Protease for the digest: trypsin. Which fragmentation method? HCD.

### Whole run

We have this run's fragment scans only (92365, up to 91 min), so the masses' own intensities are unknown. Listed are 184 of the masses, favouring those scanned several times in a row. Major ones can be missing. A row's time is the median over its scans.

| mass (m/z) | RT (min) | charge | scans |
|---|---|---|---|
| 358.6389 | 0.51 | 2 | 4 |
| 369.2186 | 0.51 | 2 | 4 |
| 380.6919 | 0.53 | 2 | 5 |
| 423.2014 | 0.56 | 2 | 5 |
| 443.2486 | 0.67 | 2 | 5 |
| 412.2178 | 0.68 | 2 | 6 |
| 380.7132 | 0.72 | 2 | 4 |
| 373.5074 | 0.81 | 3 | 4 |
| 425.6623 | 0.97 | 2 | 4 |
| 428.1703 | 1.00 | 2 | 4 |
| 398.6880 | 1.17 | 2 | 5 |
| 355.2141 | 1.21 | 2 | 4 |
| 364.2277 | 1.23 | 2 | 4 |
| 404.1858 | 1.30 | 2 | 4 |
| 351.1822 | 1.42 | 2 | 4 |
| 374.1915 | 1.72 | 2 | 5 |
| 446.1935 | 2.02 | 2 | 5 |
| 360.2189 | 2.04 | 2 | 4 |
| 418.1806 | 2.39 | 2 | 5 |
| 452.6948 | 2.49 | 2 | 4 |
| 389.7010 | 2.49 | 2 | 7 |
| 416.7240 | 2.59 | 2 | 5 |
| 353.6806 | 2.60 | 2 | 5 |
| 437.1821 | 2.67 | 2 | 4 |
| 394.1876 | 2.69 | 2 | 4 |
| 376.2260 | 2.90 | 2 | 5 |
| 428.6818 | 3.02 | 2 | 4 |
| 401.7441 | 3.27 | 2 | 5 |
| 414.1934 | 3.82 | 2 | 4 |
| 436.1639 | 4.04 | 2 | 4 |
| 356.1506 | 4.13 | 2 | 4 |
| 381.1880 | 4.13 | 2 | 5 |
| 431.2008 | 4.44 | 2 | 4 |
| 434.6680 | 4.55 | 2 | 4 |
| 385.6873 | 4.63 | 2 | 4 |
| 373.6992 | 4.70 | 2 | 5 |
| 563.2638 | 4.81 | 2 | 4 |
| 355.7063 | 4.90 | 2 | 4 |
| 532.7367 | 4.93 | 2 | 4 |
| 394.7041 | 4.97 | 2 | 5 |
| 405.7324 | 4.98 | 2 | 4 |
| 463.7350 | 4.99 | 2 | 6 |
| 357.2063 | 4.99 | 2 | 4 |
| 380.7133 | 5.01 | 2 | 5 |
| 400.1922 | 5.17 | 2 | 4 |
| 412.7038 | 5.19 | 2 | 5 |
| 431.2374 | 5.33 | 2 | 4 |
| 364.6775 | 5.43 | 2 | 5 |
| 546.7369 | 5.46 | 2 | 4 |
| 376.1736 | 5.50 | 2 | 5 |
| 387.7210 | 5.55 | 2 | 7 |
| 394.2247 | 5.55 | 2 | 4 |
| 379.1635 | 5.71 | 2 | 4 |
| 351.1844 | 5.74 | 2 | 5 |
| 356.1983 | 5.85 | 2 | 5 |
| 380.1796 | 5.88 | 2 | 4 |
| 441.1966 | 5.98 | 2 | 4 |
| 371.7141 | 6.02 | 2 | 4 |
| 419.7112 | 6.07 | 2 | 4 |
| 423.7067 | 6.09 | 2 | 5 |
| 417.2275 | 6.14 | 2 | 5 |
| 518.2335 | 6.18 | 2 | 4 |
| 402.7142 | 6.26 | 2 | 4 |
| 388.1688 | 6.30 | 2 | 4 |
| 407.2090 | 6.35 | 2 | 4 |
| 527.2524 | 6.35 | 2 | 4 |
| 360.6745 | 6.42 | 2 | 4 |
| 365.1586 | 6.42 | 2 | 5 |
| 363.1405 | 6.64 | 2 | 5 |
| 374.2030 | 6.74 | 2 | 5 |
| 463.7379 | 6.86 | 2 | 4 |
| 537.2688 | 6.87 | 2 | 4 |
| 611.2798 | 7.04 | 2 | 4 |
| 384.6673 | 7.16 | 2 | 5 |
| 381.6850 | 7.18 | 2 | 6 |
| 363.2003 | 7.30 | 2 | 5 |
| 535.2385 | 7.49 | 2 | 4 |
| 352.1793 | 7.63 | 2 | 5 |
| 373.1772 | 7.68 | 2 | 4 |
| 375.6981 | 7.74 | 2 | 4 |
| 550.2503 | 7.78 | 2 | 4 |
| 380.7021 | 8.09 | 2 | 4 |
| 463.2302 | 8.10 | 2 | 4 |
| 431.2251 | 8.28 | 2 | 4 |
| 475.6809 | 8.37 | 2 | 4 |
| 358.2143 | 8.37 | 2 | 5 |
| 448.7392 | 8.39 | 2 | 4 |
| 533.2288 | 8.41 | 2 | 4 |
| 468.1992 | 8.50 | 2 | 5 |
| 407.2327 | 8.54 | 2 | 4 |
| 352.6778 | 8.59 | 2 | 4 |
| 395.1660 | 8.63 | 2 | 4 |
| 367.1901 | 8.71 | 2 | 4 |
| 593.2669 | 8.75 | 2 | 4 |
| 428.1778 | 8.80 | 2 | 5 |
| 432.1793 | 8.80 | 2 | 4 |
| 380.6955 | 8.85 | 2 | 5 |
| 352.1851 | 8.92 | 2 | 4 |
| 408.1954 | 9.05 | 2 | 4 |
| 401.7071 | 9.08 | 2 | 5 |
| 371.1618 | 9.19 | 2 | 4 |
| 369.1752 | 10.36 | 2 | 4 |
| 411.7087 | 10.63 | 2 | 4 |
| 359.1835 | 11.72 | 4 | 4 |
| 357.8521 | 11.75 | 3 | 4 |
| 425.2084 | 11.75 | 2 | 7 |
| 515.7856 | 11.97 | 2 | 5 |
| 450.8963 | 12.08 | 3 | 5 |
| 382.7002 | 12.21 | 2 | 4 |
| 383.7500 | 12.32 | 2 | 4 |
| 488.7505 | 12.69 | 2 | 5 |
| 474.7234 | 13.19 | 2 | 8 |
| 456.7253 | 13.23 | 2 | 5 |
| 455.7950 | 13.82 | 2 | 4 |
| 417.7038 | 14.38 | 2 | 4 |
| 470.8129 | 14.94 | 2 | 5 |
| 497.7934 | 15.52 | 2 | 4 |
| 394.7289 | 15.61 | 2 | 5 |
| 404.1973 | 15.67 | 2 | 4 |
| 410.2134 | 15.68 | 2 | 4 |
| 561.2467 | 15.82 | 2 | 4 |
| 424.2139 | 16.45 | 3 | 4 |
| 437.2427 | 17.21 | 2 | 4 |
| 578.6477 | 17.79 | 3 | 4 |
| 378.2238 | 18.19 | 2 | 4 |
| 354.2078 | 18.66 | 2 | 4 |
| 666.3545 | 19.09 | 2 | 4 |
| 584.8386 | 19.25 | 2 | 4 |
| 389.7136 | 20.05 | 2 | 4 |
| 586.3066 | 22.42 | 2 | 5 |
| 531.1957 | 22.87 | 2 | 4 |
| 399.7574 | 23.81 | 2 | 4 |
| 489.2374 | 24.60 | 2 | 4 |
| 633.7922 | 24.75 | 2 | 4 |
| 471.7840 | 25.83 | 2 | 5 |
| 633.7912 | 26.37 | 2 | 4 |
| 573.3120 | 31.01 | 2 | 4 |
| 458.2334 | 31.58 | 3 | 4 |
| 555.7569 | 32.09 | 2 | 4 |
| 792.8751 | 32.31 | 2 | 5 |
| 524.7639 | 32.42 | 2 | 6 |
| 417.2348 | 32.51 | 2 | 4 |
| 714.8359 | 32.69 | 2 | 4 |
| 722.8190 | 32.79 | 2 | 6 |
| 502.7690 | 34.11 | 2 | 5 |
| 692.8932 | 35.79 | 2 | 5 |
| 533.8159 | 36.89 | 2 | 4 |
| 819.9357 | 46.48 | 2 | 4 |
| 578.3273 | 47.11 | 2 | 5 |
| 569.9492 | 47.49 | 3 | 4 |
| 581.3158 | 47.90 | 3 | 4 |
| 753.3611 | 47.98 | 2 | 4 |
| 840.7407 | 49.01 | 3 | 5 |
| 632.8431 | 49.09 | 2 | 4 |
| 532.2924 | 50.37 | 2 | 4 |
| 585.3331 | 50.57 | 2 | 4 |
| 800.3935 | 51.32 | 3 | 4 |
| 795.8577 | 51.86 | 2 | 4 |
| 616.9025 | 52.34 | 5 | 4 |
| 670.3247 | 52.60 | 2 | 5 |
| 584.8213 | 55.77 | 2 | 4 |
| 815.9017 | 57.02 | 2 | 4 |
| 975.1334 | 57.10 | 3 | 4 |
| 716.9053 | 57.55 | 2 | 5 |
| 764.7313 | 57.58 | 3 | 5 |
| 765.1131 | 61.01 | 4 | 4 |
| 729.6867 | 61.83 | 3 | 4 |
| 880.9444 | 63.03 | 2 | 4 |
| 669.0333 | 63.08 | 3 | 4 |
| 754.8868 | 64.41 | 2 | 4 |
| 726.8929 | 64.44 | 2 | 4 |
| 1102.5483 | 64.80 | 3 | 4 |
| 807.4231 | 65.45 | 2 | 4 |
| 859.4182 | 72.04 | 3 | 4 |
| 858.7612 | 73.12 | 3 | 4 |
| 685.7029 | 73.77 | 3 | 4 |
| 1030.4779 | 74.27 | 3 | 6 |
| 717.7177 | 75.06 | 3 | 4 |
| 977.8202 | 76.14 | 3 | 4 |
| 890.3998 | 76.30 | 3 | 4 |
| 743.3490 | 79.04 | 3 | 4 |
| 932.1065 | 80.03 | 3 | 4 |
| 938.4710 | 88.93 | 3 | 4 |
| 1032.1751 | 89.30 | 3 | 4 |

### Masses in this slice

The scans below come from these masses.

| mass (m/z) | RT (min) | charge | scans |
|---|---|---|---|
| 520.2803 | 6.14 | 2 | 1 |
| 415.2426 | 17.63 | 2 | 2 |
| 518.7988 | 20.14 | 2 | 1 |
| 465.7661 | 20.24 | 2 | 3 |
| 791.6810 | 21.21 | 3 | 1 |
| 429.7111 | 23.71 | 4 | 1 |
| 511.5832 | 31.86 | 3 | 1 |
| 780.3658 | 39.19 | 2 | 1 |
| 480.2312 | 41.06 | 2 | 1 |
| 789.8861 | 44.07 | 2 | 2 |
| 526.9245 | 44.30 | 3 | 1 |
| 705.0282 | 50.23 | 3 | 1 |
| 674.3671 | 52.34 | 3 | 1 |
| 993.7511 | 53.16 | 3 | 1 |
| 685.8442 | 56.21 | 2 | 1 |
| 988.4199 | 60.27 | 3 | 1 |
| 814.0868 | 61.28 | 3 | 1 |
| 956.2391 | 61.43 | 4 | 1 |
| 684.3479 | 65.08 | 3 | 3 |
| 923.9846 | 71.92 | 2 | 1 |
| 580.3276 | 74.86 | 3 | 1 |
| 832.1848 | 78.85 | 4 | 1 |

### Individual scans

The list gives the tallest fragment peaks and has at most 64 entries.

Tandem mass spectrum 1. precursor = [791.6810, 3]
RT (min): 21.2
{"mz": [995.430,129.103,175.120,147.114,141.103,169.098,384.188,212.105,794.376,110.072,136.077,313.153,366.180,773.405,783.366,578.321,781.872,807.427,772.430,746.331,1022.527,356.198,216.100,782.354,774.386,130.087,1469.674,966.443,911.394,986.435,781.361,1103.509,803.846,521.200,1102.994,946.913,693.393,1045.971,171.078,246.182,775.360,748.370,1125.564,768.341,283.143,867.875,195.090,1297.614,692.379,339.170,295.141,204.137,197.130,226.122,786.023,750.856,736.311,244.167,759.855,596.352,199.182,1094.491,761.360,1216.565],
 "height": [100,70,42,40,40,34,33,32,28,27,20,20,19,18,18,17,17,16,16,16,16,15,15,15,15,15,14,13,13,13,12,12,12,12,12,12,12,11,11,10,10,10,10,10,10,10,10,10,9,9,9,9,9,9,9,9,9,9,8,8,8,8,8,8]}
Labelled peaks: none made
Possible peptides: unassigned

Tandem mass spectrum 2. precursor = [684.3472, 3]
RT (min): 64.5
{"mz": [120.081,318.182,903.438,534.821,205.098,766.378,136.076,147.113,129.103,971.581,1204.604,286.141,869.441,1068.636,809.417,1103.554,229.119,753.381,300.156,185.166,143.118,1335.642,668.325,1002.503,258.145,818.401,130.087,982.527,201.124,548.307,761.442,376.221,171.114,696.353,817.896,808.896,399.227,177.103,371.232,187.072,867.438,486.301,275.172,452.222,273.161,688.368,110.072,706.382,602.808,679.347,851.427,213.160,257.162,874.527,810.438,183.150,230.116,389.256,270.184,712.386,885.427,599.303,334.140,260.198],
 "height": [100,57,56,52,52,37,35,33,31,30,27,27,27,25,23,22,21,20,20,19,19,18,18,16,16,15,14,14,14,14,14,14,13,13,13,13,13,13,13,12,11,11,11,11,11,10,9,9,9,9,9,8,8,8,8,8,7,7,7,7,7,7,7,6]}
Labelled peaks: immonium F 120.08 | b3 318.18 | y8 903.44 | b2 205.10 | y7 766.38 | y1 147.11 | y1-H2O 129.10 | y11 1204.60 | int. VEG 286.14 | y10 1103.55 | int. VE 229.12 | y14++ 753.38 | int. EGL 300.16 | int. IV-CO 185.17 | int. GI-CO 143.12 | y12 1335.64 | y12++ 668.33 | y9 1002.50 | y2-NH3 258.15 | y15++ isotope 818.40 | y1-NH3 130.09 | int. TV 201.12 | y5 548.31 | y3 376.22 | int. GI 171.11 | y15++ 817.90 | y15-H2O++ 808.90 | int. GIVE 399.23 | a2 177.10 | int. EG 187.07 | y16++ 867.44 | y2 275.17 | y8++ 452.22 | immonium H 110.07 | y11++ 602.81 | y6 679.35 | int. IV 213.16 | y2-H2O 257.16 | int. TQ 230.12 | int. GIV 270.18 | y8-H2O 885.43
Possible peptides:
1. FGIVEGLMTTVHSMTATQK [very likely, 90%]

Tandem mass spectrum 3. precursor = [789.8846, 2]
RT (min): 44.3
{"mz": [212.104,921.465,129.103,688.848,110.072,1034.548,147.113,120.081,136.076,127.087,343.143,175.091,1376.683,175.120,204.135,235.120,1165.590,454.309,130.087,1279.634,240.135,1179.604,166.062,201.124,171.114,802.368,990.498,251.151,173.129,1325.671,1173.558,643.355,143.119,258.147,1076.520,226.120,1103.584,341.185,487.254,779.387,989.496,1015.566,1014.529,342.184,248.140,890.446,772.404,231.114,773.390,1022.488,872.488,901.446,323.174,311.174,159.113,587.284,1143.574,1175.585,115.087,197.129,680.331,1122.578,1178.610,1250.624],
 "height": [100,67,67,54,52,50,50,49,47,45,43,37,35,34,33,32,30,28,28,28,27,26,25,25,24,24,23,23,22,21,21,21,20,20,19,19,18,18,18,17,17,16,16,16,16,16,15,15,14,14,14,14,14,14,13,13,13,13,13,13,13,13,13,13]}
Labelled peaks: y8 921.47 | y1-H2O 129.10 | y12++ 688.85 | y9 1034.55 | y1 147.11 | immonium F 120.08 | int. MPN 343.14 | a2 175.09 | y12 1376.68 | y2 204.14 | y10 1165.59 | y1-NH3 130.09 | y11 1279.63 | y6 643.36 | y5 487.25 | y12-NH3++ 680.33
Possible peptides:
1. AMPNMLMFRPADGK [near certain, 99%]

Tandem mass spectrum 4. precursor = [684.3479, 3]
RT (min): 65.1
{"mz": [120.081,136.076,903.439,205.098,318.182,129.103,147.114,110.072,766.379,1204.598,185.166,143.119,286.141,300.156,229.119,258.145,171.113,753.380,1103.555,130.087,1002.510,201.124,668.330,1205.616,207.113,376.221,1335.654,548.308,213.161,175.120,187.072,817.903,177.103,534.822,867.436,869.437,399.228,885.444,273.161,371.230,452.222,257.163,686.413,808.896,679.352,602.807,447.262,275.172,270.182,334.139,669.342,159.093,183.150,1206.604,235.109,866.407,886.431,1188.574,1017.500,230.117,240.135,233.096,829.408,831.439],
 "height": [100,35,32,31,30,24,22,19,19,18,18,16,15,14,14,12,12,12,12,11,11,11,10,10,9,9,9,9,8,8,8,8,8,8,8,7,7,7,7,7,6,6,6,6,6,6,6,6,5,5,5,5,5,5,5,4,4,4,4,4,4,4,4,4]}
Same precursor as scan 2. Shared peaks include that scan's y10, y11, y11++, y12, y12++, y14++, y15++ and y16++.
Labelled peaks: immonium F 120.08 | y8 903.44 | b2 205.10 | b3 318.18 | y1-H2O 129.10 | y1 147.11 | immonium H 110.07 | y7 766.38 | y11 1204.60 | int. IV-CO 185.17 | int. GI-CO 143.12 | int. VEG 286.14 | int. EGL 300.16 | int. VE 229.12 | y2-NH3 258.15 | int. GI 171.11 | y14++ 753.38 | y10 1103.56 | y1-NH3 130.09 | y9 1002.51 | int. TV 201.12 | y12++ 668.33 | y3 376.22 | y12 1335.65 | y5 548.31 | int. IV 213.16 | int. EG 187.07 | y15++ 817.90 | a2 177.10 | y16++ 867.44 | int. GIVE 399.23 | y8++ 452.22 | y2-H2O 257.16 | y15-H2O++ 808.90 | y6 679.35 | y11++ 602.81 | y4 447.26 | y2 275.17 | int. GIV 270.18 | int. MT 233.10 | b16-H2O++ 829.41
Possible peptides:
1. FGIVEGLMTTVHSMTATQK [very likely, 90%]

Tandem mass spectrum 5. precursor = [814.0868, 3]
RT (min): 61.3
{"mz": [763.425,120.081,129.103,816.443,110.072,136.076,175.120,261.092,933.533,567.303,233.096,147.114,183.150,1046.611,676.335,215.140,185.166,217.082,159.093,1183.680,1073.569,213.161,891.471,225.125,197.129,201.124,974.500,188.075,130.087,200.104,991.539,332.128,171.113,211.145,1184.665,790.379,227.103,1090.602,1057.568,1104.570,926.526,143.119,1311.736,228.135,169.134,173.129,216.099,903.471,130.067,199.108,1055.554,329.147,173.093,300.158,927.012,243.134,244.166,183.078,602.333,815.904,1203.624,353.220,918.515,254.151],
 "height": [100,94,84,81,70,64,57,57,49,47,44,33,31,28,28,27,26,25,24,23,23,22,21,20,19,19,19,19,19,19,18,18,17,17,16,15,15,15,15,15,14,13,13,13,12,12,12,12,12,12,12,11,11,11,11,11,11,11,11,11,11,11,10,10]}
Labelled peaks: y7 763.43 | immonium H 110.07 | y1 175.12 | b2 261.09 | y9 933.53 | y5 567.30 | a2 233.10 | y10 1046.61 | y11 1183.68 | b3 332.13 | y17++ 926.53 | y12 1311.74 | int. EAQ 329.15
Possible peptides:
1. MEAQEAENLLQHLGIPVPHSAR [very likely, 90%]
Probably co-isolated: LVVDEAVNDDNSVVALNPATMEK [z=3] - y1 147.11 | b2 213.16 | y6 676.34 | y7 790.38 | y8 903.47 | y9 974.50 | y10 1073.57

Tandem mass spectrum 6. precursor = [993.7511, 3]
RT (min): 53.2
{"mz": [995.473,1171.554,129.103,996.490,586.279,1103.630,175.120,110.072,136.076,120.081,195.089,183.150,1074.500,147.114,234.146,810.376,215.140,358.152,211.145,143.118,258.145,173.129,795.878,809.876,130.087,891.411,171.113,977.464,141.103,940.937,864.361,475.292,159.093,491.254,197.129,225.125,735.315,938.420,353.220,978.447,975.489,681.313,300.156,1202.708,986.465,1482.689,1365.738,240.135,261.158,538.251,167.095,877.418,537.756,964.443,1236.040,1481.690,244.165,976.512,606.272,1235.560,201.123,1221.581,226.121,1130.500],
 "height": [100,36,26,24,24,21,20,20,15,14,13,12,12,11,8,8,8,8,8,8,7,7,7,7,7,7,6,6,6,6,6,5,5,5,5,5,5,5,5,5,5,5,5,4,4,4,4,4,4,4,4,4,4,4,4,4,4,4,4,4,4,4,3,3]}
Labelled peaks: y11 1171.55 | y1-H2O 129.10 | y11++ 586.28 | y10 1074.50 | y1 147.11 | y2 234.15 | a2 143.12 | b3 258.15 | y1-NH3 130.09 | b2 171.11 | y8 864.36 | y5 491.25 | y7 735.32 | b4-H2O 353.22 | int. PPLEED 681.31 | b3-H2O 240.14 | y10++ 537.76 | y6 606.27 | b11 1130.50
Possible peptides:
1. GLSIDEDEEAAEADTDM[Oxidation]PPLEEDAGESK [very likely, 90%]

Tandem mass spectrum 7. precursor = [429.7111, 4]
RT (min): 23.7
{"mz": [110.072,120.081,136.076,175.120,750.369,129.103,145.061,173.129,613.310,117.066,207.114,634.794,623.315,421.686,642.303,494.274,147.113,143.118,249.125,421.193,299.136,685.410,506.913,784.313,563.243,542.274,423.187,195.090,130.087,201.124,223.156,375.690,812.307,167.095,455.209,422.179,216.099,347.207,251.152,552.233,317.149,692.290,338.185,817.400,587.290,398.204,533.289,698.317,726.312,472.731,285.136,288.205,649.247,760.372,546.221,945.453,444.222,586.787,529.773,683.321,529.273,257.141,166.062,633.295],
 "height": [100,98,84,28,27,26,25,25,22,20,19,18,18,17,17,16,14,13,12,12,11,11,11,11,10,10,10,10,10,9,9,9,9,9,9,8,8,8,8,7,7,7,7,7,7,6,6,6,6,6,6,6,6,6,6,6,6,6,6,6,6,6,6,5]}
Labelled peaks: immonium H 110.07 | immonium F 120.08 | immonium Y 136.08 | y1 175.12 | y6 750.37 | b2 145.06 | int. TV-CO 173.13 | y5 613.31 | a2 117.07 | y11-NH3++ 642.30 | b4-H2O 299.14 | y4 542.27 | int. GH 195.09 | int. TV 201.12 | y6++ 375.69 | int. GH-CO 167.10 | b3 216.10 | b4 317.15 | y10++ isotope 587.29 | b5-H2O 398.20 | y8++ 472.73 | y7++ 444.22 | y10++ 586.79 | y9++ isotope 529.77 | y9++ 529.27
Possible peptides:
1. SGATVQDLGHHAGYFR [near certain, 99%]

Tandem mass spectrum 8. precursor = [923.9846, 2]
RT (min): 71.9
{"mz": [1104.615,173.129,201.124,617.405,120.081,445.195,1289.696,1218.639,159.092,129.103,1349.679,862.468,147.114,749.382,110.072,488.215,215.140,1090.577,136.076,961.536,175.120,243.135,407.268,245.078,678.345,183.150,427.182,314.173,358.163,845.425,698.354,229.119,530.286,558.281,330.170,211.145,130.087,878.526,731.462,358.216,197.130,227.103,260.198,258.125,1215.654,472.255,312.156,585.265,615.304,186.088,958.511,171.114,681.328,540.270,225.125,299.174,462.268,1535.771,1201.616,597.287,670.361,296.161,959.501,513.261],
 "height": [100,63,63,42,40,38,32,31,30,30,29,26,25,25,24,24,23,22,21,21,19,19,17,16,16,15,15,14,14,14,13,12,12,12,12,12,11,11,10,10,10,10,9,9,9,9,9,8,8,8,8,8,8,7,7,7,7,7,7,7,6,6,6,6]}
Labelled peaks: y9 1104.62 | a2 173.13 | b2 201.12 | y5 617.41 | immonium F 120.08 | b4 445.20 | y11 1289.70 | y1-H2O 129.10 | y1 147.11 | int. PEFN 488.22 | int. LE-CO 215.14 | int. LE 243.14 | y3 407.27 | int. ED 245.08 | int. PI-CO 183.15 | b4-H2O 427.18 | int. LED 358.16 | int. PEFNPI 698.35 | int. DL 229.12 | a5 530.29 | b5 558.28 | b3 330.17 | int. PI 211.15 | y1-NH3 130.09 | y7 878.53 | int. PIF 358.22 | int. PE 227.10 | y2 260.20 | y10-NH3 1215.65 | int. FNPI 472.26 | b3-H2O 312.16 | b6 615.30 | int. GQ 186.09 | int. LG 171.11 | b5-H2O 540.27 | int. LE-H2O 225.13 | int. LGQ 299.17 | b6-H2O 597.29
Possible peptides:
1. SLEDLGQPEFNPIFLK [near certain, 99%]

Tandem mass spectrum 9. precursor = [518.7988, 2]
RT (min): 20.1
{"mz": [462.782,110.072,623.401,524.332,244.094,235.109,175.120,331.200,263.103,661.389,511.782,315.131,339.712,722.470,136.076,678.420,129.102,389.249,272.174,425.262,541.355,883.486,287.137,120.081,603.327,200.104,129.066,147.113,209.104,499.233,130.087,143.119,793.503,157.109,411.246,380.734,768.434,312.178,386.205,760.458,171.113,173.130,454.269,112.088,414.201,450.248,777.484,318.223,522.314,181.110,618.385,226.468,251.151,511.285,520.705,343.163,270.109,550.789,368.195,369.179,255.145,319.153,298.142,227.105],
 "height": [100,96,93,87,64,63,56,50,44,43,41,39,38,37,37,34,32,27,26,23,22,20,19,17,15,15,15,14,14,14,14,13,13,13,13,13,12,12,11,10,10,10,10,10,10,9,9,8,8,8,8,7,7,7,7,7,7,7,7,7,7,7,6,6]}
Labelled peaks: immonium H 110.07 | y5 623.40 | y4 524.33 | b3 244.09 | y1 175.12 | b4 315.13 | y6 722.47 | y3 425.26 | a4 287.14 | b2 129.07 | y7 793.50 | y1-H2O 157.11 | y2 312.18 | a5 386.21 | immonium R-NH3 112.09 | b5 414.20 | int. GDAV 343.16
Possible peptides:
1. AGDAVVVLHR [near certain, 99%]

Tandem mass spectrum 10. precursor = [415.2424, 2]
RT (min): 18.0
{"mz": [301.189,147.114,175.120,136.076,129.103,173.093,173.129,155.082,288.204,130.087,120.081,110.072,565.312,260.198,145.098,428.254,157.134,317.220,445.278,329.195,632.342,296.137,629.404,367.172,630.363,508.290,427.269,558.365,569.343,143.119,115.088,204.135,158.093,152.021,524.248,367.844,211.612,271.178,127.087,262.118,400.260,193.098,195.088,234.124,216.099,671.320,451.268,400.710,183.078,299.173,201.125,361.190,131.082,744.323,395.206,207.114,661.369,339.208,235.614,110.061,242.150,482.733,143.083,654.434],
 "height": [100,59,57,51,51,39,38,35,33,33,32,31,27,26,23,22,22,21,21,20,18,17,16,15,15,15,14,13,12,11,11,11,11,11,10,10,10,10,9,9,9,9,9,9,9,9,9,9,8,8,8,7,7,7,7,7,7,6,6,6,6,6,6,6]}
Labelled peaks: y1 147.11 | y1-H2O 129.10 | a2 173.09 | y1-NH3 130.09 | y2 260.20 | y4-NH3 428.25 | y3 317.22 | y4 445.28 | y6 629.40 | y4-H2O 427.27 | y5 558.37 | b2-H2O 183.08 | int. IQG 299.17
Possible peptides:
1. EAAIQGIK [near certain, 99%]

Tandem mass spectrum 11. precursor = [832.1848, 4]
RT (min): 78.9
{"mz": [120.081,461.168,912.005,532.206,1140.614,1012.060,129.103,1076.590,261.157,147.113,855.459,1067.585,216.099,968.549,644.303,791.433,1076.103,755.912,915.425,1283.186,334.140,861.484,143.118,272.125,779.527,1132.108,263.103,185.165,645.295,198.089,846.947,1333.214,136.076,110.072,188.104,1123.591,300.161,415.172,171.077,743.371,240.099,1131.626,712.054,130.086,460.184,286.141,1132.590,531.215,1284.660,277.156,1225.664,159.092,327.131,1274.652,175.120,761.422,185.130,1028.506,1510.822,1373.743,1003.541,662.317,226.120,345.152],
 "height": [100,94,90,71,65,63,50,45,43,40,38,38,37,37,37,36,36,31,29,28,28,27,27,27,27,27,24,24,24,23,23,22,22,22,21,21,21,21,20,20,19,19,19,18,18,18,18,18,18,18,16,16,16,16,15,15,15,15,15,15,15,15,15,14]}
Labelled peaks: immonium F 120.08 | b4-NH3 461.17 | y16++ 912.01 | b5-NH3 532.21 | y20++ 1140.61 | y18++ 1012.06 | y1-H2O 129.10 | y2 261.16 | y1 147.11 | y15++ 855.46 | y19-NH3++ 1067.59 | b2 216.10 | y17++ 968.55 | b6-H2O 644.30 | y14++ 791.43 | y13++ 755.91 | b9-H2O 915.43 | y23++ 1283.19 | int. FDA 334.14 | y8 861.48 | int. VDG 272.13 | y20-NH3++ 1132.11 | int. FD 263.10 | b6-NH3 645.30 | b2-H2O 198.09 | y15-NH3++ 846.95 | immonium H 110.07 | a2 188.10 | b7-H2O 743.37 | y1-NH3 130.09 | b4-H2O 460.18 | int. DGI 286.14 | y22++ 1225.66 | int. AL 185.13 | b10-H2O 1028.51 | y13 1510.82 | y18-NH3++ 1003.54 | b6 662.32
Possible peptides:
1. QSFDALVDGIEQSIIQAHENLRPGSIFVNK [near certain, 99%]

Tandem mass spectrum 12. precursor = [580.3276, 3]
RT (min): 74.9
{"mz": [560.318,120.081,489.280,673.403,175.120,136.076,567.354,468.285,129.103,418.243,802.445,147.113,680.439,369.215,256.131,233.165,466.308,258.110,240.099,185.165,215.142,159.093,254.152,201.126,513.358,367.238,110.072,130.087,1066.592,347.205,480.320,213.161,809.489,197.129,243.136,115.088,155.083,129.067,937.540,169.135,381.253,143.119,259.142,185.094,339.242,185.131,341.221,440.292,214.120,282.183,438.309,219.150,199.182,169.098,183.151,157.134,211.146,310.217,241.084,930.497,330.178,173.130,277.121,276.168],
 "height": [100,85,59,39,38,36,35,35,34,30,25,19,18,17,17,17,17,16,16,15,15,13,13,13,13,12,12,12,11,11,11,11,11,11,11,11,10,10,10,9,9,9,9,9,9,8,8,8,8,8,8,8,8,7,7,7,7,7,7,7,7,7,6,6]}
Labelled peaks: y6 560.32 | y5 489.28 | y7 673.40 | y1 175.12 | y4 418.24 | y8 802.45 | b10 1066.59 | y3 347.21 | b9 937.54 | y2-NH3 259.14 | int. AAA 214.12 | int. PAL 282.18 | y9 930.50 | y3-NH3 330.18 | y2 276.17
Possible peptides:
1. TPALEVVVQEIAAAATR [near certain, 99%]

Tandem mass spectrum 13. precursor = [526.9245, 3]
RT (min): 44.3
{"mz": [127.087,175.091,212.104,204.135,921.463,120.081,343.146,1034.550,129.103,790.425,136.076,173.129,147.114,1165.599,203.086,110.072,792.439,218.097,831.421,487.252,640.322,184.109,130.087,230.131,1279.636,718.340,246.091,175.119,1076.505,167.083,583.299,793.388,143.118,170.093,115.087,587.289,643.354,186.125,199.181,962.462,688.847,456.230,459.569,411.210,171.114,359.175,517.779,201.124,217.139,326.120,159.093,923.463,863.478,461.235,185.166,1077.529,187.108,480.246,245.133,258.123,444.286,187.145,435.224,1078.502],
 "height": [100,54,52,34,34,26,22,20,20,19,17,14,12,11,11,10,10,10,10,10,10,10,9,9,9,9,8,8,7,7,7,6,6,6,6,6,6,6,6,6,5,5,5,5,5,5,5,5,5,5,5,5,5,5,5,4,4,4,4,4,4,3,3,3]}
The same neutral mass as scan 3, in a different charge state and at about the same time. Shared peaks include that scan's y2, y5, y6, y8, y9, y10, y11 and y12++.
Labelled peaks: a2 175.09 | y2 204.14 | y8 921.46 | immonium F 120.08 | int. MPN 343.15 | y9 1034.55 | y1-H2O 129.10 | y7 790.43 | y1 147.11 | y10 1165.60 | b2 203.09 | y5 487.25 | y11++ 640.32 | y1-NH3 130.09 | y11 1279.64 | y10++ 583.30 | y6 643.35 | y2-H2O 186.13 | y12++ 688.85 | int. PNML 456.23 | y12+++ 459.57 | int. NML 359.18 | y9++ 517.78 | y8++ 461.24 | y2-NH3 187.11
Possible peptides:
1. AMPNMLMFRPADGK [near certain, 99%]

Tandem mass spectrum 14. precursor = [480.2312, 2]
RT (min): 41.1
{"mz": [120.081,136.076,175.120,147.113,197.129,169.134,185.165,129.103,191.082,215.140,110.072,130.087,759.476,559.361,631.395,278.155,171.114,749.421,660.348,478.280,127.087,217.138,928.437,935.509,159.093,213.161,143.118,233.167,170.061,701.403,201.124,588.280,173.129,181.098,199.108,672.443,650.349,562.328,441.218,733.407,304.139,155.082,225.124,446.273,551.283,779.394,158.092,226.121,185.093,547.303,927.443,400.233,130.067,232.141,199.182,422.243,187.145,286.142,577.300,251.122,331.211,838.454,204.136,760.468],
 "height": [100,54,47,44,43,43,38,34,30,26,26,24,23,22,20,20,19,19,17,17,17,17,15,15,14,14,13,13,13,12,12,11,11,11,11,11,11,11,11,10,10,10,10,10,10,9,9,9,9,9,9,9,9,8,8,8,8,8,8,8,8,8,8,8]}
Labelled peaks: immonium F 120.08 | immonium Y 136.08 | y1 147.11 | y1-H2O 129.10 | a2 215.14 | y1-NH3 130.09 | y2 278.16 | y4 588.28 | y3 441.22 | b2-H2O 225.12
Possible peptides:
1. ELEFYMK [likely, 65%]

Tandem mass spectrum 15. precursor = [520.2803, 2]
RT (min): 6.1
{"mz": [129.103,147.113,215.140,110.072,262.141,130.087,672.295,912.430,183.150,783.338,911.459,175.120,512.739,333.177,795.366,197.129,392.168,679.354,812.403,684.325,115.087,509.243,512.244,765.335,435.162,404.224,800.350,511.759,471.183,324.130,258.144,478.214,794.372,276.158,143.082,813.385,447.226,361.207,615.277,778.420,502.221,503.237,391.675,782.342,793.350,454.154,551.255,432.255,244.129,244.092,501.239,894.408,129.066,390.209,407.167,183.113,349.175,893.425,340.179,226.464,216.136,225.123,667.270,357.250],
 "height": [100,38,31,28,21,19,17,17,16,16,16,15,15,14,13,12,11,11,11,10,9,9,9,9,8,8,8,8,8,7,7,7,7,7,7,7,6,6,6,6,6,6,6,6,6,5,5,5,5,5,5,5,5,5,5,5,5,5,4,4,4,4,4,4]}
Labelled peaks: y1-H2O 129.10 | y1 147.11 | immonium H 110.07 | y2 262.14 | y1-NH3 130.09 | y8 911.46 | y7-NH3 795.37 | b6 679.35 | y7 812.40 | y6 684.33 | p-NH3++ 511.76 | int. GEH 324.13 | y7-H2O 794.37 | b8++ 447.23 | y3 361.21 | b7 778.42 | y2-H2O 244.13 | b6++ 340.18
Possible peptides:
1. KVQGEHVDK [near certain, 99%]

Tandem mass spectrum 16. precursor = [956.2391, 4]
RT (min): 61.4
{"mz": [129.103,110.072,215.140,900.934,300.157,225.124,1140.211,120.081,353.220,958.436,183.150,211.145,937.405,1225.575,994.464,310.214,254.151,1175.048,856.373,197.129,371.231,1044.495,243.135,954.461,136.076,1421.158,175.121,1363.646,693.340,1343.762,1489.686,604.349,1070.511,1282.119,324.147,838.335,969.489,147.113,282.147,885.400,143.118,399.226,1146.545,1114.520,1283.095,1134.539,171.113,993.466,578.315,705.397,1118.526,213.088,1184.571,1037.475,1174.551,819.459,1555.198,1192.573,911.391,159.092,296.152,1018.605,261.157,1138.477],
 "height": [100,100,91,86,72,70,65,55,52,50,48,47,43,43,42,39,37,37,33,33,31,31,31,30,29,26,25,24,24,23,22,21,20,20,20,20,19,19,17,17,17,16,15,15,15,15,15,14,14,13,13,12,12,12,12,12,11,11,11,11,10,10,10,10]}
Labelled peaks: y1-H2O 129.10 | immonium H 110.07 | immonium F 120.08 | y4++ 254.15 | y12 1343.76 | y5 604.35 | b2 324.15 | y1 147.11 | b22++ 1114.52 | y6 705.40 | immonium W 159.09 | a2 296.15 | y9 1018.61 | y2 261.16
Possible peptides:
1. HWGDNLNEGDVLVANHPSAGGSHLPDITVITPVFNK selected as M+1 [very likely, 85%]

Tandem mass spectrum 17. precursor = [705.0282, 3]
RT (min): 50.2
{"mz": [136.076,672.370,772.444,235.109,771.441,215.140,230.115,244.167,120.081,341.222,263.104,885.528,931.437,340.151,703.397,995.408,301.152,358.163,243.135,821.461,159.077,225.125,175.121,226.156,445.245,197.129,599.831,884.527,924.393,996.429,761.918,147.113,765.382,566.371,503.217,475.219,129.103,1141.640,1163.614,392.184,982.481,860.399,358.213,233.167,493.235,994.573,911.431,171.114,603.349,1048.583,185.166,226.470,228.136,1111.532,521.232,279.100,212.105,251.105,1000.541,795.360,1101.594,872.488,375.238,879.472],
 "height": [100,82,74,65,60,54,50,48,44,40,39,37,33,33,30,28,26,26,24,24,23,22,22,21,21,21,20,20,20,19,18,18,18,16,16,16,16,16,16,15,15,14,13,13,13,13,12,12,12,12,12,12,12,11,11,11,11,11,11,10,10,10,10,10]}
Labelled peaks: a2 235.11 | y2 244.17 | immonium F 120.08 | y3 341.22 | b2 263.10 | y2-H2O 226.16 | y15++ 761.92 | y1 147.11 | y5 566.37 | y1-H2O 129.10 | y11 1141.64 | y10 994.57 | y3++ 171.11
Possible peptides:
1. DFVDNPNGLFSAQAAPKPPK [very likely, 90%]

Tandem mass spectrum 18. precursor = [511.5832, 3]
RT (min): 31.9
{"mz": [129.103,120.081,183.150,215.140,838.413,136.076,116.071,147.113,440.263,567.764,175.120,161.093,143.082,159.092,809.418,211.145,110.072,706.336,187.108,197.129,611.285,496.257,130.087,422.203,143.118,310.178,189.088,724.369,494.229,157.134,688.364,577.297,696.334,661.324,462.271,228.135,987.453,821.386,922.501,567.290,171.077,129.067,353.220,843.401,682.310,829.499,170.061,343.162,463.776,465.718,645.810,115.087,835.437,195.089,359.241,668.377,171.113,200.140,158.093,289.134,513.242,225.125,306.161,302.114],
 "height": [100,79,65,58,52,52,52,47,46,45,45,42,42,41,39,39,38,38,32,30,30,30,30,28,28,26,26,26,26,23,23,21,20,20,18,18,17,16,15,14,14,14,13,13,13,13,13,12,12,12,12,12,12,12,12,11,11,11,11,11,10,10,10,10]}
Labelled peaks: immonium F 120.08 | a2 215.14 | y10++ 567.76 | y1 175.12 | immonium H 110.07 | y6 706.34 | y7++ 422.20 | y9++ 494.23 | y5 577.30 | y4 462.27 | y9 987.45 | y7 843.40 | y8++ 465.72 | y12++ 645.81 | y1-NH3 158.09 | b2-H2O 225.13
Possible peptides:
1. EIGVFGSHEDISSR [near certain, 99%]

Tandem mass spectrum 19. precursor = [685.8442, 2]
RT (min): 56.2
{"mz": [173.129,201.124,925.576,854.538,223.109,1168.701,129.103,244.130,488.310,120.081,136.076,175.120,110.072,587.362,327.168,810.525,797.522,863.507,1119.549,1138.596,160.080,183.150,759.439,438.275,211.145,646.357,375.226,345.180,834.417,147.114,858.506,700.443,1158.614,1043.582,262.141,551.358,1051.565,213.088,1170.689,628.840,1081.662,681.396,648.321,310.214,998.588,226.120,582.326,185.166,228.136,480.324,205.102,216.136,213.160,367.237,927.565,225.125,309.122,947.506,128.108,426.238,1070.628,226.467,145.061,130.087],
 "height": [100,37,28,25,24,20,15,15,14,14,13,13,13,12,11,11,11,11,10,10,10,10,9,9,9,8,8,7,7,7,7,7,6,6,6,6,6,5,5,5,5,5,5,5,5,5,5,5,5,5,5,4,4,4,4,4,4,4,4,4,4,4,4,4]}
Labelled peaks: immonium Y 136.08 | y1 175.12 | y5 587.36 | y7 863.51 | y10 1138.60 | y6 700.44 | y9 1051.57 | a2 205.10
Possible peptides:
1. MTSGMYLGEILR [very likely, 90%]
Probably co-isolated: TVSGVAGPLVILDK [z=2] - y1 147.11 | b2 201.12 | y2 262.14 | b4 345.18 | y3 375.23 | y4 488.31 | y7 797.52 | y8 854.54 | y9 925.58 | y12 1168.70

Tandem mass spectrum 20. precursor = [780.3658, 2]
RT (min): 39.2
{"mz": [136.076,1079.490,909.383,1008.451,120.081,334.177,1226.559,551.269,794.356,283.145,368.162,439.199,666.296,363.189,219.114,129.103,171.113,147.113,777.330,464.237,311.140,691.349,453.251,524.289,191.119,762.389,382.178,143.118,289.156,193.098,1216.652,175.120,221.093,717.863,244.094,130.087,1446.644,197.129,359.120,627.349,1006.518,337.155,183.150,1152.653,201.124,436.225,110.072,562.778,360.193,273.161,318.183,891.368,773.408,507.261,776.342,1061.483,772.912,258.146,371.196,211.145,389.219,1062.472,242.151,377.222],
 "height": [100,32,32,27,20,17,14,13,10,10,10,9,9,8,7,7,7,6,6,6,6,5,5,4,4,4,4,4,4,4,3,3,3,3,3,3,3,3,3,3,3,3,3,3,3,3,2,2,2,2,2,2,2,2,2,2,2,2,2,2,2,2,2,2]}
Labelled peaks: immonium Y 136.08 | y10 1079.49 | y8 909.38 | y9 1008.45 | immonium F 120.08 | b3 334.18 | y11 1226.56 | y5 551.27 | y7 794.36 | int. YF-CO 283.15 | int. GYF 368.16 | int. GYFA 439.20 | y6 666.30 | y3 363.19 | int. FA 219.11 | y1-H2O 129.10 | b2 171.11 | y1 147.11 | y7-NH3 777.33 | y4 464.24 | int. YF 311.14 | int. FA-CO 191.12 | int. YFA 382.18 | a2 143.12 | int. GY-CO 193.10 | int. GY 221.09 | int. DQ 244.09 | y1-NH3 130.09 | y13 1446.64 | int. DQD 359.12 | int. FAV 318.18 | y8-H2O 891.37 | y7-H2O 776.34 | y10-H2O 1061.48 | y2-H2O 258.15 | y10-NH3 1062.47
Possible peptides:
1. LGYFAVDQDSTSEK [near certain, 99%]

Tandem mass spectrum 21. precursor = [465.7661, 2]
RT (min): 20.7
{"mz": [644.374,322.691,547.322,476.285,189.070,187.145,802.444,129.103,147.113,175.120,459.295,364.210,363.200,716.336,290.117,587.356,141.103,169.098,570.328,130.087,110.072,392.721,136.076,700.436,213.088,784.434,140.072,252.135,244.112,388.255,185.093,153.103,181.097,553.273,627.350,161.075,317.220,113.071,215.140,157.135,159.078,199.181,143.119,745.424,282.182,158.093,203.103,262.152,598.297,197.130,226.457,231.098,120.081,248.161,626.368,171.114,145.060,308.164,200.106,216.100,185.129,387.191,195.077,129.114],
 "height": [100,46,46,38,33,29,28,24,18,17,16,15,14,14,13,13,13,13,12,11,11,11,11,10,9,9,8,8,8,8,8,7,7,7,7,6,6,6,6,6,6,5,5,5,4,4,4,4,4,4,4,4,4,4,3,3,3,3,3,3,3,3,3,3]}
Labelled peaks: y1-H2O 129.10 | y1 147.11 | y5 459.30 | y6 587.36 | y6-NH3 570.33 | y1-NH3 130.09 | y7 700.44 | b2-H2O 213.09 | b8 784.43 | y4 388.26 | y3 317.22 | a2 203.10 | b2 231.10
Possible peptides:
1. ETLQAAGIK [near certain, 99%]

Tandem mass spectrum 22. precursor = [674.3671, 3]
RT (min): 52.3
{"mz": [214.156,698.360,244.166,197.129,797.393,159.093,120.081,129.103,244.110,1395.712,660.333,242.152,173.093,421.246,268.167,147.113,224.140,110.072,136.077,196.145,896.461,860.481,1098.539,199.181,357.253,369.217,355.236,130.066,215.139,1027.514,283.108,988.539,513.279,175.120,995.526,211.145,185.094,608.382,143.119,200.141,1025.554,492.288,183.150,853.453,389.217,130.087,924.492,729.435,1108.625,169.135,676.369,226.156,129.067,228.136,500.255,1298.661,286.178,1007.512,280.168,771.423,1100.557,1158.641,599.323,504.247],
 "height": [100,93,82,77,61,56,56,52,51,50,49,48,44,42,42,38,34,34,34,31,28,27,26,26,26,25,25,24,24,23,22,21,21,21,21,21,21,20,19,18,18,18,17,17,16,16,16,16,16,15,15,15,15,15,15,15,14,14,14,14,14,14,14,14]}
Labelled peaks: a2 214.16 | y13++ 698.36 | y7 797.39 | y1-H2O 129.10 | y4-NH3++ 244.11 | y13 1395.71 | y6 660.33 | b2 242.15 | int. AVP 268.17 | y1 147.11 | b2-H2O 224.14 | immonium H 110.07 | y8 896.46 | y10 1098.54 | int. TAVP 369.22 | b3 355.24 | y9 1027.51 | b6-H2O 608.38 | y3 389.22 | y1-NH3 130.09 | b11-NH3 1108.63 | int. PSLAM 500.26 | y12 1298.66 | int. LTA 286.18 | int. PSLAMV 599.32 | y4 504.25
Possible peptides:
1. QLLTAVPSLAMVHGVDNQK [near certain, 99%]

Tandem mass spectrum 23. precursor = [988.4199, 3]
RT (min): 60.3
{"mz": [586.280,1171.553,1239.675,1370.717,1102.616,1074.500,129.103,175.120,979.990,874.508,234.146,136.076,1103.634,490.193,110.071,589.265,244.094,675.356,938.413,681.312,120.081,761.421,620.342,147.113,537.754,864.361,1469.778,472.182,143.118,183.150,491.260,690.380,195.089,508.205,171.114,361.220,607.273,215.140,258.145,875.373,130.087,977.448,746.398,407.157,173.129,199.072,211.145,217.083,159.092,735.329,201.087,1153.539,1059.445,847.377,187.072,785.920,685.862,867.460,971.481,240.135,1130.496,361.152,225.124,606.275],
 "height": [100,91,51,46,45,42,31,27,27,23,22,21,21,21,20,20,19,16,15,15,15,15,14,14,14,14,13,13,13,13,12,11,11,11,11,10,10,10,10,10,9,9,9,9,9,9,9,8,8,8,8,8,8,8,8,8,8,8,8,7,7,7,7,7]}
Compared with scan 6, the neutral mass is about 15.99 Da lighter. The peaks in common include scan 6's y1, y2, y6, y8, y10, y10++, y11 and y11++.
Labelled peaks: y11++ 586.28 | y11 1171.55 | y10 1074.50 | y1-H2O 129.10 | y2 234.15 | int. DAG 244.09 | int. PPLEED 681.31 | y1 147.11 | y10++ 537.75 | y8 864.36 | a2 143.12 | b2 171.11 | b3 258.15 | y1-NH3 130.09 | y9 977.45 | y11-H2O 1153.54 | b10 1059.45 | b3-H2O 240.14 | b11 1130.50 | y6 606.28
Possible peptides:
1. GLSIDEDEEAAEADTDMPPLEEDAGESK [very likely, 90%]

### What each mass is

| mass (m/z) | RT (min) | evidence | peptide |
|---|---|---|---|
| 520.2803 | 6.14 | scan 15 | KVQGEHVDK |
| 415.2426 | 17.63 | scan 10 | EAAIQGIK |
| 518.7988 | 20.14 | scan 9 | AGDAVVVLHR |
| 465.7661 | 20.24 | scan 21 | ETLQAAGIK |
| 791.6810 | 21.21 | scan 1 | unknown |
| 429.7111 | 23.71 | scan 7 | SGATVQDLGHHAGYFR |
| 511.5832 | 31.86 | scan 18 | EIGVFGSHEDISSR |
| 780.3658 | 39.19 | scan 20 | LGYFAVDQDSTSEK |
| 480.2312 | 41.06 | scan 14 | ELEFYMK (uncertain) |
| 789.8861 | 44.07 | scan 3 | AMPNMLMFRPADGK |
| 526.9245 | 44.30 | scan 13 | AMPNMLMFRPADGK |
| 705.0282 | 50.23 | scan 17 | DFVDNPNGLFSAQAAPKPPK |
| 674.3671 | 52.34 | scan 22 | QLLTAVPSLAMVHGVDNQK |
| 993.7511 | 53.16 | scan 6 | GLSIDEDEEAAEADTDM[Oxidation]PPLEEDAGESK |
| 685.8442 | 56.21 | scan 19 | MTSGMYLGEILR |
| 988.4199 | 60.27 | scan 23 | GLSIDEDEEAAEADTDMPPLEEDAGESK |
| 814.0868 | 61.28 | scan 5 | MEAQEAENLLQHLGIPVPHSAR |
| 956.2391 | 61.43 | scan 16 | HWGDNLNEGDVLVANHPSAGGSHLPDITVITPVFNK selected as M+1 |
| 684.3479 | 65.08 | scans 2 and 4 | FGIVEGLMTTVHSMTATQK |
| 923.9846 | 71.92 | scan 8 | SLEDLGQPEFNPIFLK |
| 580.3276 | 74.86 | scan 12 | TPALEVVVQEIAAAATR |
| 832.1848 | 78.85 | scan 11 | QSFDALVDGIEQSIIQAHENLRPGSIFVNK |